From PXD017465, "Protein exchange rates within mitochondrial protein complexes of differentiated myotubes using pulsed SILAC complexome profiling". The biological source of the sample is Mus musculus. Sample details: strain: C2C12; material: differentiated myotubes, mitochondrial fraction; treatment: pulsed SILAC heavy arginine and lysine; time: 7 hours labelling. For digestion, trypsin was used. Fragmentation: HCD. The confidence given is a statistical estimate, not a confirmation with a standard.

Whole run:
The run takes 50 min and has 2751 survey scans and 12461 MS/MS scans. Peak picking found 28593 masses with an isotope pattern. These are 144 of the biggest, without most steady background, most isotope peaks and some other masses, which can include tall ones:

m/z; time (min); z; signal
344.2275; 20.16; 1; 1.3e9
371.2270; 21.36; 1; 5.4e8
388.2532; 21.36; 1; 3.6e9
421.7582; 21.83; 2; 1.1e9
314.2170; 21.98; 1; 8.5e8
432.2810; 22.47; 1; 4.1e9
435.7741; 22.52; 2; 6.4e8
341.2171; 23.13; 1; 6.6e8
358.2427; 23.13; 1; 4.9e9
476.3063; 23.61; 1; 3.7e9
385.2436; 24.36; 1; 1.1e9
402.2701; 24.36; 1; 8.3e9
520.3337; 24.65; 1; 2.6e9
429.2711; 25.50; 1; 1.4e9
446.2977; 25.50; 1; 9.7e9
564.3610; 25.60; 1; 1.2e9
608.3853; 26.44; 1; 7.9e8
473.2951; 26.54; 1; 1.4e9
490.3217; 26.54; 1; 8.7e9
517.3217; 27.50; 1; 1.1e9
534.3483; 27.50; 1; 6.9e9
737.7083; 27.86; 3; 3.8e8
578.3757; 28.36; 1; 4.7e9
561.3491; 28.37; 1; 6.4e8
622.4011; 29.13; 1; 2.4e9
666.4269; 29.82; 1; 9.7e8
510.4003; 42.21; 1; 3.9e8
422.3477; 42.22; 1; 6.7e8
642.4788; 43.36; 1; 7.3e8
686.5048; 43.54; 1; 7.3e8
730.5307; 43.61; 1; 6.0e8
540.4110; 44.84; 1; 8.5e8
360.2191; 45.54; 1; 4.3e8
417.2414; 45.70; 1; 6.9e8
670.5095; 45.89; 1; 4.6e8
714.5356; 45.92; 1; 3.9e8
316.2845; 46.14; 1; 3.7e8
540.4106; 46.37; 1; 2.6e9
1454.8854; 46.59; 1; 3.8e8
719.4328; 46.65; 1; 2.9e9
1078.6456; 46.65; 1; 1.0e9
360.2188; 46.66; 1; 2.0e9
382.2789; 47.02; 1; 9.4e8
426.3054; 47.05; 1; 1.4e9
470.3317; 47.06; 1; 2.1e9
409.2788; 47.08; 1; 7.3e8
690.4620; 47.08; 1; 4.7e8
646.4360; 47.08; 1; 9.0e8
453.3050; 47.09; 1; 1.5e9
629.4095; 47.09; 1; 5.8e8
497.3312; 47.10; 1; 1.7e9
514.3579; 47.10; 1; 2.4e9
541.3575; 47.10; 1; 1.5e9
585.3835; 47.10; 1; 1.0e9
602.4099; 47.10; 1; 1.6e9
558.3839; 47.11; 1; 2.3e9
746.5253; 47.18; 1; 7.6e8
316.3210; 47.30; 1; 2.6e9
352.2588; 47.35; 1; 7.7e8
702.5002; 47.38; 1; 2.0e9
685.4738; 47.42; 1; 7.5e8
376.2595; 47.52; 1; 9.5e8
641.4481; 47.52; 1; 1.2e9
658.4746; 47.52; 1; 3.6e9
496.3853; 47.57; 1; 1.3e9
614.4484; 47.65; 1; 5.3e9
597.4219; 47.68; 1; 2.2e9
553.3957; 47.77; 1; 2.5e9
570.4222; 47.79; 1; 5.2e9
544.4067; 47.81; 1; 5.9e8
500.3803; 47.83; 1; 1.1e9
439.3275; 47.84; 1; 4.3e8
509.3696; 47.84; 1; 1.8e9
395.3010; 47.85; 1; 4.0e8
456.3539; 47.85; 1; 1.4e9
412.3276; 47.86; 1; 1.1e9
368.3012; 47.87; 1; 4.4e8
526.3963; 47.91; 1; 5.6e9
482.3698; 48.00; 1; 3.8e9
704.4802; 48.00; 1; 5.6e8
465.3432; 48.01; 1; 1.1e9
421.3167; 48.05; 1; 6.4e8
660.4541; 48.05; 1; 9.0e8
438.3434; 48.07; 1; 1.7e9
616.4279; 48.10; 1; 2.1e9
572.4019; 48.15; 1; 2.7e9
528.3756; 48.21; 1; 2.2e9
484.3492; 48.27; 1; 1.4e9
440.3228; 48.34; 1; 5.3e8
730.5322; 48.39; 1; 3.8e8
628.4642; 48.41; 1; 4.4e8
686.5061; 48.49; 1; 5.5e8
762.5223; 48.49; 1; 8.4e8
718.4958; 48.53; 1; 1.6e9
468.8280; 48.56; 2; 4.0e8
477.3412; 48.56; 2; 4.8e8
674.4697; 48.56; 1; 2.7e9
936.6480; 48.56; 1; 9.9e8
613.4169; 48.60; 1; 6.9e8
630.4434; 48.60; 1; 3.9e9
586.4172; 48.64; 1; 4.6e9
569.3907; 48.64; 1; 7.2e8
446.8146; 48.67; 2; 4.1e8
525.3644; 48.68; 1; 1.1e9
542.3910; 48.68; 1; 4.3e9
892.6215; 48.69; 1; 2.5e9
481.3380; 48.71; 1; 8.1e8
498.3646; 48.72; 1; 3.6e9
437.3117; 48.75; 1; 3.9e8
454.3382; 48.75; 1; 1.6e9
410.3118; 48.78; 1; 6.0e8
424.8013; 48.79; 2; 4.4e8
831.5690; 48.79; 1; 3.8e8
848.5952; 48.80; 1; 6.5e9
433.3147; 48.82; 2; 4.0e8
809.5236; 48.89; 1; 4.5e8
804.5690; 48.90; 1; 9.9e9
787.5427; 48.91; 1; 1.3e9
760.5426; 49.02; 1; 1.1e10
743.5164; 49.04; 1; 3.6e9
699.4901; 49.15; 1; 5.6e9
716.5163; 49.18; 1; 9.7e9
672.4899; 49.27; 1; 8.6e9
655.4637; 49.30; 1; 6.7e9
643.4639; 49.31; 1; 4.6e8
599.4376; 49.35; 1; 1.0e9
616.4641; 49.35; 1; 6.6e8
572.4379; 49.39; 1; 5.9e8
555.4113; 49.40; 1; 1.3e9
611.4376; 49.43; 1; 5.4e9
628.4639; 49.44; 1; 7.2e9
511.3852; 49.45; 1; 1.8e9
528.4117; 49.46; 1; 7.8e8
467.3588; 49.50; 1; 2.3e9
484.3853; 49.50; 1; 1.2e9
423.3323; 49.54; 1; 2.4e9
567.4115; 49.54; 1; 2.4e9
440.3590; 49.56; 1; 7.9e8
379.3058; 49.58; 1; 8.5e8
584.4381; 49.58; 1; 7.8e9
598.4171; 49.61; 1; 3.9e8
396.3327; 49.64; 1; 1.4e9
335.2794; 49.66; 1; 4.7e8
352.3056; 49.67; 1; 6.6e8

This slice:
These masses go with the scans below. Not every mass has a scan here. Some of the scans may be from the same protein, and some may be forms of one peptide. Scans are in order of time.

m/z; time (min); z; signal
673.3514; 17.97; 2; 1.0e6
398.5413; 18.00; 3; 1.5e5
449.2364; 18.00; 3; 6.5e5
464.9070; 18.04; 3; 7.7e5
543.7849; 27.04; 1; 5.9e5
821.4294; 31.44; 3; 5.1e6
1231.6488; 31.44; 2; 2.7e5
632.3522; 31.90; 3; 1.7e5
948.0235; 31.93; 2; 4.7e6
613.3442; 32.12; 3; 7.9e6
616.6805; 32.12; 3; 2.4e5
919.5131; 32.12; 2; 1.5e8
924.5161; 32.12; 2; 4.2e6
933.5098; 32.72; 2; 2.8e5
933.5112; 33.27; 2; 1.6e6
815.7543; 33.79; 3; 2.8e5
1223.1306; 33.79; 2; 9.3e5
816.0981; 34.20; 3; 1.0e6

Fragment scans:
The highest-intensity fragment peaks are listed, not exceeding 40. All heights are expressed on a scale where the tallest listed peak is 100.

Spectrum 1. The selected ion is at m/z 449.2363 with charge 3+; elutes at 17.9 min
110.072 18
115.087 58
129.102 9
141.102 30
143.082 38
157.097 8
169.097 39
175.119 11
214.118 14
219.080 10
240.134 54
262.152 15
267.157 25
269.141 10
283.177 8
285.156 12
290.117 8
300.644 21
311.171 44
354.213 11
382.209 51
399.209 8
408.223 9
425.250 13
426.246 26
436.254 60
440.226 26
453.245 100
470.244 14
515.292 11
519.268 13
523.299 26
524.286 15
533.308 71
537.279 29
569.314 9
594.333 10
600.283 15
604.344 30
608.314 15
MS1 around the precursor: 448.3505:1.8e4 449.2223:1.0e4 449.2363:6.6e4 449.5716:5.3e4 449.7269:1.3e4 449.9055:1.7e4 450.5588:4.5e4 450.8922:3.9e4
Leading candidate: AAPAAAAAM(ox)APPGPR(+10) (99%)
Protein: Dihydrolipoyllysine-residue acetyltransferase component of pyruvate dehydrogenase complex, mitochondrial (Dlat, Q8BMF4)
Fragment annotation:
| m/z | ion |
|---|---|
| 115.087 | a2 |
| 141.102 | internal-AP-CO |
| 143.082 | b2 |
| 169.097 | internal-AP |
| 214.118 | internal-AAA |
| 219.080 | internal-AM(ox) |
| 240.134 | b3 |
| 267.157 | y5 2+ |
| 283.177 | a4 |
| 285.156 | internal-AAAA |
| 290.117 | internal-AAM(ox) |
| 311.171 | b4 |
| 354.213 | a5 |
| 382.209 | b5 |
| 425.250 | a6 |
| 436.254 | y4 |
| 453.245 | b6 |
| 524.286 | b7 |
| 533.308 | y5 |
| 604.344 | y6 |

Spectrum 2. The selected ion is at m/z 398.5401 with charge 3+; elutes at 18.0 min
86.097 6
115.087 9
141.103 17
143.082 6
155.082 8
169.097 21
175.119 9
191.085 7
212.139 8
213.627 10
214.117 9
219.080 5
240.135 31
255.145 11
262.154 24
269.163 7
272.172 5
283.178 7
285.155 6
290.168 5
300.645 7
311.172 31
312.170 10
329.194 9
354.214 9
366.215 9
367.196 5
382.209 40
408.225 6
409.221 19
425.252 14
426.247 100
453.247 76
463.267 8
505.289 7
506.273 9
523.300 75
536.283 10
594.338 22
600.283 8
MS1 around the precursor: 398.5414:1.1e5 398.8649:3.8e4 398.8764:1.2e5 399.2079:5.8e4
Leading candidate: PAAAAAM(ox)APPGPR (99%)
Protein: Dihydrolipoyllysine-residue acetyltransferase component of pyruvate dehydrogenase complex, mitochondrial (Dlat, Q8BMF4)
Fragment annotation:
| m/z | ion |
|---|---|
| 115.087 | internal-AA-CO |
| 141.103 | a2 |
| 143.082 | internal-AA |
| 155.082 | internal-PG |
| 169.097 | b2 |
| 175.119 | y1 |
| 191.085 | internal-AM(ox)-CO |
| 212.139 | a3 |
| 213.627 | y4 2+ |
| 214.117 | internal-AAA |
| 219.080 | internal-AM(ox) |
| 240.135 | b3 |
| 255.145 | y2-NH3 |
| 262.154 | y5 2+ |
| 272.172 | y2 |
| 283.178 | a4 |
| 285.155 | internal-AAAA |
| 311.172 | b4 |
| 312.170 | y3-NH3 |
| 329.194 | y3 |
| 354.214 | a5 |
| 382.209 | b5 |
| 409.221 | y4-NH3 |
| 425.252 | a6 |
| 426.247 | y4 |
| 453.247 | b6 |
| 506.273 | y5-NH3 |
| 523.300 | y5 |
| 536.283 | b7-CH4SO |
| 594.338 | y6 |
| 600.283 | b7 |

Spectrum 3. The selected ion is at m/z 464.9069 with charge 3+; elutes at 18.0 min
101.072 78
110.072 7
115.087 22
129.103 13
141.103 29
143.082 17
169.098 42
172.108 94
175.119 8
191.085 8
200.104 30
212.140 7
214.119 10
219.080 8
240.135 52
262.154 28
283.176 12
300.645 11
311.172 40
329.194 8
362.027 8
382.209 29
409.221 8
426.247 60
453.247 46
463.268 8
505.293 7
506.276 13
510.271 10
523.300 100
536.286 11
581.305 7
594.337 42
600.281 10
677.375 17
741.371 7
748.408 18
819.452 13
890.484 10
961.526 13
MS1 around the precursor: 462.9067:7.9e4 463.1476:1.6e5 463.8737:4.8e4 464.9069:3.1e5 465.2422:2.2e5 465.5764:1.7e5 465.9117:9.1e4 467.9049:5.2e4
Leading candidate: no peptide assigned

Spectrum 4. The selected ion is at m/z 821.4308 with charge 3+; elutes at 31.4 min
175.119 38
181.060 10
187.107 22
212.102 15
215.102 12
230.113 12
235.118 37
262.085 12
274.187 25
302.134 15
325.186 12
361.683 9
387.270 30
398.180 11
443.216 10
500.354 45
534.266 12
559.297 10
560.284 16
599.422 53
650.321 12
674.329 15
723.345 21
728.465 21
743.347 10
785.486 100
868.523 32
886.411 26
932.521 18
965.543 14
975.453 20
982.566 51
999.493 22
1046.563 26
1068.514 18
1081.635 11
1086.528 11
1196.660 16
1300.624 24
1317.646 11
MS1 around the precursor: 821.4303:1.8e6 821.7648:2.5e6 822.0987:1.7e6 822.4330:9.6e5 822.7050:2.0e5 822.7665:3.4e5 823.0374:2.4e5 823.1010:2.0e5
Leading candidate: QTIPHYYLSVDVNM(ox)GEVLLVR (99%)
Protein: Dihydrolipoyllysine-residue acetyltransferase component of pyruvate dehydrogenase complex, mitochondrial (Dlat, Q8BMF4)
Fragment annotation:
| m/z | ion |
|---|---|
| 175.119 | y1 |
| 187.107 | internal-SV |
| 212.102 | b2-H2O |
| 215.102 | internal-VD |
| 230.113 | b2 |
| 235.118 | internal-PH |
| 262.085 | internal-NM(ox) |
| 274.187 | y2 |
| 302.134 | internal-SVD |
| 325.186 | b3-H2O |
| 361.683 | b6-H2O 2+ |
| 387.270 | y3 |
| 398.180 | internal-PHY |
| 443.216 | b7-H2O 2+ |
| 500.354 | y4 |
| 559.297 | b5-H2O |
| 560.284 | b5-NH3 |
| 599.422 | y5 |
| 650.321 | b11-H2O 2+ |
| 674.329 | internal-PHYYL |
| 723.345 | b6-NH3 |
| 728.465 | y6 |
| 785.486 | y7 |
| 868.523 | y8-CH4SO |
| 886.411 | b7-NH3 |
| 932.521 | y8 |
| 982.566 | y9-CH4SO |
| 999.493 | b8-NH3 |
| 1046.563 | y9 |
| 1081.635 | y10-CH4SO |
| 1086.528 | b9-NH3 |
| 1196.660 | y11-CH4SO |
| 1300.624 | b11-NH3 |
| 1317.646 | b11 |

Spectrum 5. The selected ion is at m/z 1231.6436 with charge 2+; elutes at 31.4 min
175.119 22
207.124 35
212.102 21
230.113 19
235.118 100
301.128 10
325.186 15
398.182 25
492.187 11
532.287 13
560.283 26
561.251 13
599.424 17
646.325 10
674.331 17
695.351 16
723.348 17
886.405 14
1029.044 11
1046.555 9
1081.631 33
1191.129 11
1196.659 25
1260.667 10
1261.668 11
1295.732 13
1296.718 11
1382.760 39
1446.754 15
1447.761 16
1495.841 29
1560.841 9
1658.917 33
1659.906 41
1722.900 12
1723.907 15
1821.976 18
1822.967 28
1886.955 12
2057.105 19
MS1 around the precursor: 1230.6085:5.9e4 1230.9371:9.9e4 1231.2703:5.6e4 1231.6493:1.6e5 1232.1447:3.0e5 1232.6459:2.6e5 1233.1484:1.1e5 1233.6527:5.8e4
Same neutral mass as scan 4, in a different charge state and at about the same time. The peaks in common include scan 4's b2, y1, y5 and y9.
Leading candidate: QTIPHYYLSVDVNM(ox)GEVLLVR (90%)
Protein: Dihydrolipoyllysine-residue acetyltransferase component of pyruvate dehydrogenase complex, mitochondrial (Dlat, Q8BMF4)
Fragment annotation:
| m/z | ion |
|---|---|
| 175.119 | y1 |
| 212.102 | b2-H2O |
| 230.113 | b2 |
| 325.186 | b3-H2O |
| 398.182 | internal-PHY |
| 560.283 | b5-NH3 |
| 599.424 | y5 |
| 674.331 | internal-PHYYL |
| 723.348 | b6-NH3 |
| 886.405 | b7-NH3 |
| 1046.555 | y9 |
| 1081.631 | y10-CH4SO |
| 1196.659 | y11-CH4SO |
| 1260.667 | y11 |
| 1261.668 | y11 iso1 |
| 1295.732 | y12-CH4SO |
| 1382.760 | y13-CH4SO |
| 1446.754 | y13 |
| 1447.761 | y13 iso1 |
| 1495.841 | y14-CH4SO |
| 1658.917 | y15-CH4SO |
| 1659.906 | y15-CH4SO iso1 |
| 1722.900 | y15 |
| 1723.907 | y15 iso1 |
| 1821.976 | y16-CH4SO |
| 1822.967 | y16-CH4SO iso1 |

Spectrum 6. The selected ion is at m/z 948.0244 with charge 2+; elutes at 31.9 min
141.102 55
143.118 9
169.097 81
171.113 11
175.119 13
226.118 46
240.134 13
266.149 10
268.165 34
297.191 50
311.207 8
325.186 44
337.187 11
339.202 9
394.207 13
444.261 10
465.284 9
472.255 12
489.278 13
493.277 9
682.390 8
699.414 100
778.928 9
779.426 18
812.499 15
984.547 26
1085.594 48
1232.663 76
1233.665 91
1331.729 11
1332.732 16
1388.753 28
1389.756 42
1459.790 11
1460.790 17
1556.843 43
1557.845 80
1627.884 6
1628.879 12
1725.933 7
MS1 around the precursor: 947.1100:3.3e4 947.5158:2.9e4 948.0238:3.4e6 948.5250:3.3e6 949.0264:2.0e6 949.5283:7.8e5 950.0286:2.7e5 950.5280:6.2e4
Leading candidate: VAPAPAGVFTD(cam)IPISNIR (90%)
Protein: Dihydrolipoyllysine-residue acetyltransferase component of pyruvate dehydrogenase complex, mitochondrial (Dlat, Q8BMF4)
Fragment annotation:
| m/z | ion |
|---|---|
| 141.102 | internal-AP-CO |
| 143.118 | a2 |
| 169.097 | internal-AP |
| 171.113 | b2 |
| 175.119 | y1 |
| 226.118 | internal-PAG |
| 240.134 | internal-APA |
| 266.149 | internal-PAP |
| 268.165 | b3 |
| 311.207 | a4 |
| 325.186 | internal-PAGV |
| 337.187 | internal-APAP |
| 339.202 | b4 |
| 394.207 | internal-PAPAG |
| 472.255 | y4-NH3 |
| 489.278 | y4 |
| 493.277 | internal-PAPAGV |
| 682.390 | y6-NH3 |
| 699.414 | y6 |
| 778.928 | y14 2+ |
| 812.499 | y7 |
| 984.547 | y8 |
| 1085.594 | y9 |
| 1232.663 | y10 |
| 1233.665 | y10 iso1 |
| 1331.729 | y11 |
| 1332.732 | y11 iso1 |
| 1388.753 | y12 |
| 1389.756 | y12 iso1 |
| 1459.790 | y13 |
| 1460.790 | y13 iso1 |
| 1556.843 | y14 |
| 1557.845 | y14 iso1 |
| 1627.884 | y15 |
| 1628.879 | y15 iso1 |

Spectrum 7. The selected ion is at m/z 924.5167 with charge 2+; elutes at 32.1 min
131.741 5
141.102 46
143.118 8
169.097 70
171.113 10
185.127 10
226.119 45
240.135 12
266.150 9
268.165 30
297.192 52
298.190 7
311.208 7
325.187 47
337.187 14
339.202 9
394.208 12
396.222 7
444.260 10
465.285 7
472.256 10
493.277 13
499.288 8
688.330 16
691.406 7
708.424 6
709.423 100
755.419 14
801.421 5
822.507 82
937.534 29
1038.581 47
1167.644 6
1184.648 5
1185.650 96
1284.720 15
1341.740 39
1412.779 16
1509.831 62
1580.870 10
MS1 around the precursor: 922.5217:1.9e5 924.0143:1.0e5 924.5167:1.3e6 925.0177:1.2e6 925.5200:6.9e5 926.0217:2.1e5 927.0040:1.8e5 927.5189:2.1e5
Compared with scan 6, the neutral mass is about 47.02 Da lighter. The peaks in common include that scan's b2, b3 and b4. Shifted by that mass: that scan's y8 to 937.534, y9 to 1038.581, y10 to 1185.650, y11 to 1284.720, y12 to 1341.740.
Leading candidate: VAPAPAGVFTDIPISNIR(+10) (99%)
Protein: Dihydrolipoyllysine-residue acetyltransferase component of pyruvate dehydrogenase complex, mitochondrial (Dlat, Q8BMF4)
Fragment annotation:
| m/z | ion |
|---|---|
| 141.102 | internal-AP-CO |
| 143.118 | a2 |
| 169.097 | internal-AP |
| 171.113 | b2 |
| 185.127 | y1 |
| 226.119 | internal-PAG |
| 240.135 | internal-APA |
| 266.150 | internal-PAP |
| 268.165 | b3 |
| 311.208 | a4 |
| 325.187 | internal-PAGV |
| 337.187 | internal-APAP |
| 339.202 | b4 |
| 394.208 | internal-PAPAG |
| 472.256 | internal-PAGVF |
| 493.277 | internal-PAPAGV |
| 499.288 | y4 |
| 691.406 | y6-H2O |
| 709.423 | y6 |
| 755.419 | y14 2+ |
| 822.507 | y7 |
| 937.534 | y8 |
| 1038.581 | y9 |
| 1167.644 | y10-H2O |
| 1185.650 | y10 |
| 1284.720 | y11 |
| 1341.740 | y12 |
| 1412.779 | y13 |
| 1509.831 | y14 |
| 1580.870 | y15 |

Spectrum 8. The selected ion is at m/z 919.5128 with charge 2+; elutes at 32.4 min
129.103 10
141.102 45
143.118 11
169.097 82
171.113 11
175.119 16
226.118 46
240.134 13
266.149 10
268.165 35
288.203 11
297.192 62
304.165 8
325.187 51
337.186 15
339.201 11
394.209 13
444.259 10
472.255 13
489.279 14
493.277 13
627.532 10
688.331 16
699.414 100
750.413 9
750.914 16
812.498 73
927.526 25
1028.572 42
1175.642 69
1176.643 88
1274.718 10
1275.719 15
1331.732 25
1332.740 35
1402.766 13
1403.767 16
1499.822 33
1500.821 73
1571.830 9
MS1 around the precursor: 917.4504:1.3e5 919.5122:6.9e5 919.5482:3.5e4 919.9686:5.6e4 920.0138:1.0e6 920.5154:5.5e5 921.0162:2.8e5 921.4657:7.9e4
Relative to scan 6, the neutral mass is about 57.02 Da lighter. Recurring here: scan 6's b2, b3, b4, y1, y4, y6 and y7. Shifted by that mass: that scan's y8 to 927.526, y9 to 1028.572, y10 to 1175.642, y11 to 1274.718, y12 to 1331.732.
Leading candidate: VAPAPAGVFTDIPISNIR (99%)
Protein: Dihydrolipoyllysine-residue acetyltransferase component of pyruvate dehydrogenase complex, mitochondrial (Dlat, Q8BMF4)
Fragment annotation:
| m/z | ion |
|---|---|
| 141.102 | internal-AP-CO |
| 143.118 | a2 |
| 169.097 | internal-AP |
| 171.113 | b2 |
| 175.119 | y1 |
| 226.118 | internal-PAG |
| 240.134 | internal-APA |
| 266.149 | internal-PAP |
| 268.165 | b3 |
| 288.203 | y2 |
| 304.165 | internal-GVF |
| 325.187 | internal-PAGV |
| 337.186 | internal-APAP |
| 339.201 | b4 |
| 394.209 | internal-PAPAG |
| 472.255 | y4-NH3 |
| 489.279 | y4 |
| 493.277 | internal-PAPAGV |
| 699.414 | y6 |
| 750.413 | y14 2+ |
| 750.914 | y14 2+ iso1 |
| 812.498 | y7 |
| 927.526 | y8 |
| 1028.572 | y9 |
| 1175.642 | y10 |
| 1176.643 | y10 iso1 |
| 1274.718 | y11 |
| 1331.732 | y12 |
| 1332.740 | y12 iso1 |
| 1402.766 | y13 |
| 1403.767 | y13 iso1 |
| 1499.822 | y14 |

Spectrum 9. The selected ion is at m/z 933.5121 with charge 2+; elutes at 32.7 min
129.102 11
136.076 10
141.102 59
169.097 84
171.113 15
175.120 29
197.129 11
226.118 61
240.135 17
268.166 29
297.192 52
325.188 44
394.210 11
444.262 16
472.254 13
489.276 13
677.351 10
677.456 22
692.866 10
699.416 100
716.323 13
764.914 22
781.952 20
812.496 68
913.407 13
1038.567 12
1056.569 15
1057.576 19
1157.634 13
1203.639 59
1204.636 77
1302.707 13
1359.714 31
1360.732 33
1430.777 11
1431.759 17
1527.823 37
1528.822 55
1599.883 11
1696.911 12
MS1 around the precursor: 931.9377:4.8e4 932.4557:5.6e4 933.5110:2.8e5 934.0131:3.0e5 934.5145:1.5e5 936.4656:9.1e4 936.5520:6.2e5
Compared with scan 8, the neutral mass is about 28.00 Da heavier. Recurring here: that scan's b2, b3, y1, y4, y6 and y7. Moved by the same mass: scan 8's y9 to 1056.569, y10 to 1203.639, y11 to 1302.707, y12 to 1359.714, y13 to 1430.777.
Leading candidate: VAPAPAGVFT(fo)DIPISNIR (90%)
Protein: Dihydrolipoyllysine-residue acetyltransferase component of pyruvate dehydrogenase complex, mitochondrial (Dlat, Q8BMF4)
Fragment annotation:
| m/z | ion |
|---|---|
| 171.113 | b2 |
| 175.120 | y1 |
| 226.118 | internal-PAG |
| 240.135 | internal-APA |
| 268.166 | b3 |
| 325.188 | internal-PAGV |
| 394.210 | internal-PAPAG |
| 472.254 | y4-NH3 |
| 489.276 | y4 |
| 699.416 | y6 |
| 812.496 | y7 |
| 1038.567 | y9-H2O |
| 1056.569 | y9 |
| 1057.576 | y9 iso1 |
| 1203.639 | y10 |
| 1204.636 | y10 iso1 |
| 1302.707 | y11 |
| 1359.714 | y12 |
| 1430.777 | y13 |
| 1527.823 | y14 |
| 1528.822 | y14 iso1 |

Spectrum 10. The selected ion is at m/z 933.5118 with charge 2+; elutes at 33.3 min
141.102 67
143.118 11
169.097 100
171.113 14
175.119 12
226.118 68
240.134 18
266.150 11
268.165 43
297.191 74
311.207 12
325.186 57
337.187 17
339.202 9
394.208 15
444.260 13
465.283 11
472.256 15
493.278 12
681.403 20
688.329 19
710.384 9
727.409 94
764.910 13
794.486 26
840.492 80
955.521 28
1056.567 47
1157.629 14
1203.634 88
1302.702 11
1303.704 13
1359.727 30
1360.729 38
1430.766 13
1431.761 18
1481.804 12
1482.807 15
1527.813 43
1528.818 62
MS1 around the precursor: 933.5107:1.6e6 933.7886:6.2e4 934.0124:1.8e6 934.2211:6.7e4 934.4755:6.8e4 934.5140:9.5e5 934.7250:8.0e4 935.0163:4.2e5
Same precursor as scan 9. A modification may sit on another residue here, which would move the fragments between the two sites. Shared peaks include scan 9's b3, y1, y9, y10, y11, y12, y13 and y14.
Leading candidate: VAPAPAGVFTDIPIS(fo)NIR (80%)
Protein: Dihydrolipoyllysine-residue acetyltransferase component of pyruvate dehydrogenase complex, mitochondrial (Dlat, Q8BMF4), if the peptide is right
Fragment annotation:
| m/z | ion |
|---|---|
| 141.102 | internal-AP-CO |
| 143.118 | a2 |
| 169.097 | internal-AP |
| 171.113 | b2 |
| 175.119 | y1 |
| 226.118 | internal-PAG |
| 240.134 | internal-APA |
| 266.150 | internal-PAP |
| 268.165 | b3 |
| 311.207 | a4 |
| 325.186 | internal-PAGV |
| 337.187 | internal-APAP |
| 339.202 | b4 |
| 394.208 | internal-PAPAG |
| 472.256 | internal-PAGVF |
| 493.278 | internal-PAPAGV |
| 710.384 | y6-NH3 |
| 727.409 | y6 |
| 840.492 | y7 |
| 955.521 | y8 |
| 1056.567 | y9 |
| 1203.634 | y10 |
| 1302.702 | y11 |
| 1303.704 | y11 iso1 |
| 1359.727 | y12 |
| 1360.729 | y12 iso1 |
| 1430.766 | y13 |
| 1431.761 | y13 iso1 |
| 1527.813 | y14 |
| 1528.818 | y14 iso1 |

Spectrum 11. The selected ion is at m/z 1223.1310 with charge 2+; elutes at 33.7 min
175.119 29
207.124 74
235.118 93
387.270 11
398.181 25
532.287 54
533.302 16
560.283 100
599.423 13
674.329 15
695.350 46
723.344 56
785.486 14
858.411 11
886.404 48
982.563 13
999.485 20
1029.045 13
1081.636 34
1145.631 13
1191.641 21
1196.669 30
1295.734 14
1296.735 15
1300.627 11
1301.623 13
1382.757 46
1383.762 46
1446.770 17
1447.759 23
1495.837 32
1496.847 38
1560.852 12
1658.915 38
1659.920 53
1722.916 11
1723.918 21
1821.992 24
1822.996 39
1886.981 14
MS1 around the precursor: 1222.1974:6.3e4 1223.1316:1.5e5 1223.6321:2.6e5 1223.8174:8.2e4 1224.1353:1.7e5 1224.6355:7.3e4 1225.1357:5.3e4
Relative to scan 4, the neutral mass is about 17.02 Da lighter. Recurring here: that scan's y1, y3, y5 and y7. Moved by the same mass: that scan's b11 to 1300.627.
Leading candidate: (pyro)-QTIPHYYLSVDVNM(ox)GEVLLVR (90%)
Protein: Dihydrolipoyllysine-residue acetyltransferase component of pyruvate dehydrogenase complex, mitochondrial (Dlat, Q8BMF4)
Fragment annotation:
| m/z | ion |
|---|---|
| 175.119 | y1 |
| 387.270 | y3 |
| 398.181 | internal-PHY |
| 532.287 | a5 |
| 560.283 | b5 |
| 599.423 | y5 |
| 674.329 | internal-PHYYL |
| 695.350 | a6 |
| 723.344 | b6 |
| 785.486 | y7 |
| 858.411 | a7 |
| 886.404 | b7 |
| 982.563 | y9-CH4SO |
| 999.485 | b8 |
| 1081.636 | y10-CH4SO |
| 1145.631 | y10 |
| 1196.669 | y11-CH4SO |
| 1295.734 | y12-CH4SO |
| 1296.735 | y12-CH4SO iso1 |
| 1300.627 | b11 |
| 1301.623 | b11 iso1 |
| 1382.757 | y13-CH4SO |
| 1383.762 | y13-CH4SO iso1 |
| 1446.770 | y13 |
| 1495.837 | y14-CH4SO |
| 1496.847 | y14-CH4SO iso1 |
| 1658.915 | y15-CH4SO |
| 1659.920 | y15-CH4SO iso1 |
| 1722.916 | y15 |
| 1723.918 | y15 iso1 |

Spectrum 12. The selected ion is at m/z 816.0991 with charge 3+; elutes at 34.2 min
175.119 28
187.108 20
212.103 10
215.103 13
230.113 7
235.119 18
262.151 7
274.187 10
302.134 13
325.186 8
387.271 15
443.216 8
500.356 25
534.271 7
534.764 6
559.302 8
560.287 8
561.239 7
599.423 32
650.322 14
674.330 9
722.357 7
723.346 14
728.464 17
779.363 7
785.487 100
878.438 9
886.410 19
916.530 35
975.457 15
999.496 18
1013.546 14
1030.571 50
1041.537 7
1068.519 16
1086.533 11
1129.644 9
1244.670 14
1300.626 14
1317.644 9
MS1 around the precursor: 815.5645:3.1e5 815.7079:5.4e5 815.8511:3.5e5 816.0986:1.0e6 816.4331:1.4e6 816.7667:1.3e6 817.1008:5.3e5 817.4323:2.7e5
Relative to scan 4, the neutral mass is about 16.00 Da lighter. The peaks in common include that scan's b11, y1, y2, y3, y4, y5, y6 and y7. Shifted by that mass: that scan's y8 to 916.530, y9 to 1030.571.
Leading candidate: QTIPHYYLSVDVNMGEVLLVR (99%)
Protein: Dihydrolipoyllysine-residue acetyltransferase component of pyruvate dehydrogenase complex, mitochondrial (Dlat, Q8BMF4)
Fragment annotation:
| m/z | ion |
|---|---|
| 175.119 | y1 |
| 187.108 | internal-SV |
| 212.103 | b2-H2O |
| 215.103 | internal-VD |
| 230.113 | b2 |
| 235.119 | internal-PH |
| 274.187 | y2 |
| 302.134 | internal-SVD |
| 325.186 | b3-H2O |
| 387.271 | y3 |
| 443.216 | b7-H2O 2+ |
| 500.356 | y4 |
| 559.302 | b5-H2O |
| 560.287 | b5-NH3 |
| 599.423 | y5 |
| 650.322 | b11-H2O 2+ |
| 674.330 | internal-PHYYL |
| 722.357 | b6-H2O |
| 723.346 | b6-NH3 |
| 728.464 | y6 |
| 785.487 | y7 |
| 886.410 | b7-NH3 |
| 916.530 | y8 |
| 999.496 | b8-NH3 |
| 1013.546 | y9-NH3 |
| 1030.571 | y9 |
| 1086.533 | b9-NH3 |
| 1129.644 | y10 |
| 1244.670 | y11 |
| 1300.626 | b11-NH3 |
| 1317.644 | b11 |

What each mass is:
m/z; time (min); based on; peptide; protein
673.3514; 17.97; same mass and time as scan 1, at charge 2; AAPAAAAAM(ox)APPGPR(+10); Dlat
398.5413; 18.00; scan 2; PAAAAAM(ox)APPGPR; Dlat
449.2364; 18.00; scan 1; AAPAAAAAM(ox)APPGPR(+10); Dlat
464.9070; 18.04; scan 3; no label; -
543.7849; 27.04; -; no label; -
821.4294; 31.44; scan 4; QTIPHYYLSVDVNM(ox)GEVLLVR; Dlat
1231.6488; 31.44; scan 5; QTIPHYYLSVDVNM(ox)GEVLLVR; Dlat
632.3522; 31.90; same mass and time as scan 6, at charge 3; VAPAPAGVFTD(cam)IPISNIR; Dlat
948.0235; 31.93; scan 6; VAPAPAGVFTD(cam)IPISNIR; Dlat
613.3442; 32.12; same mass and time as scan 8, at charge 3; VAPAPAGVFTDIPISNIR; Dlat
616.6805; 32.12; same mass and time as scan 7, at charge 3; VAPAPAGVFTDIPISNIR(+10); Dlat
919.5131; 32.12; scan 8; VAPAPAGVFTDIPISNIR; Dlat
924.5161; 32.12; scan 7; VAPAPAGVFTDIPISNIR(+10); Dlat
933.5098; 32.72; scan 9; VAPAPAGVFT(fo)DIPISNIR; Dlat
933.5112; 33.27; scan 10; VAPAPAGVFTDIPIS(fo)NIR (uncertain); Dlat, if the peptide is right
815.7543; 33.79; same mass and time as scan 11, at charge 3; (pyro)-QTIPHYYLSVDVNM(ox)GEVLLVR; Dlat
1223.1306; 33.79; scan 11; (pyro)-QTIPHYYLSVDVNM(ox)GEVLLVR; Dlat
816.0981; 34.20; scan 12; QTIPHYYLSVDVNMGEVLLVR; Dlat

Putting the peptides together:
- Scans 1, 2, 4, 5, 6, 7, 8, 9, 11 and 12: 4 peptides of Dihydrolipoyllysine-residue acetyltransferase component of pyruvate dehydrogenase complex, mitochondrial (Dlat, Q8BMF4). These scans cover residues 392-424 and 436-456 of its 642 residues. Scan 10 may belong here too.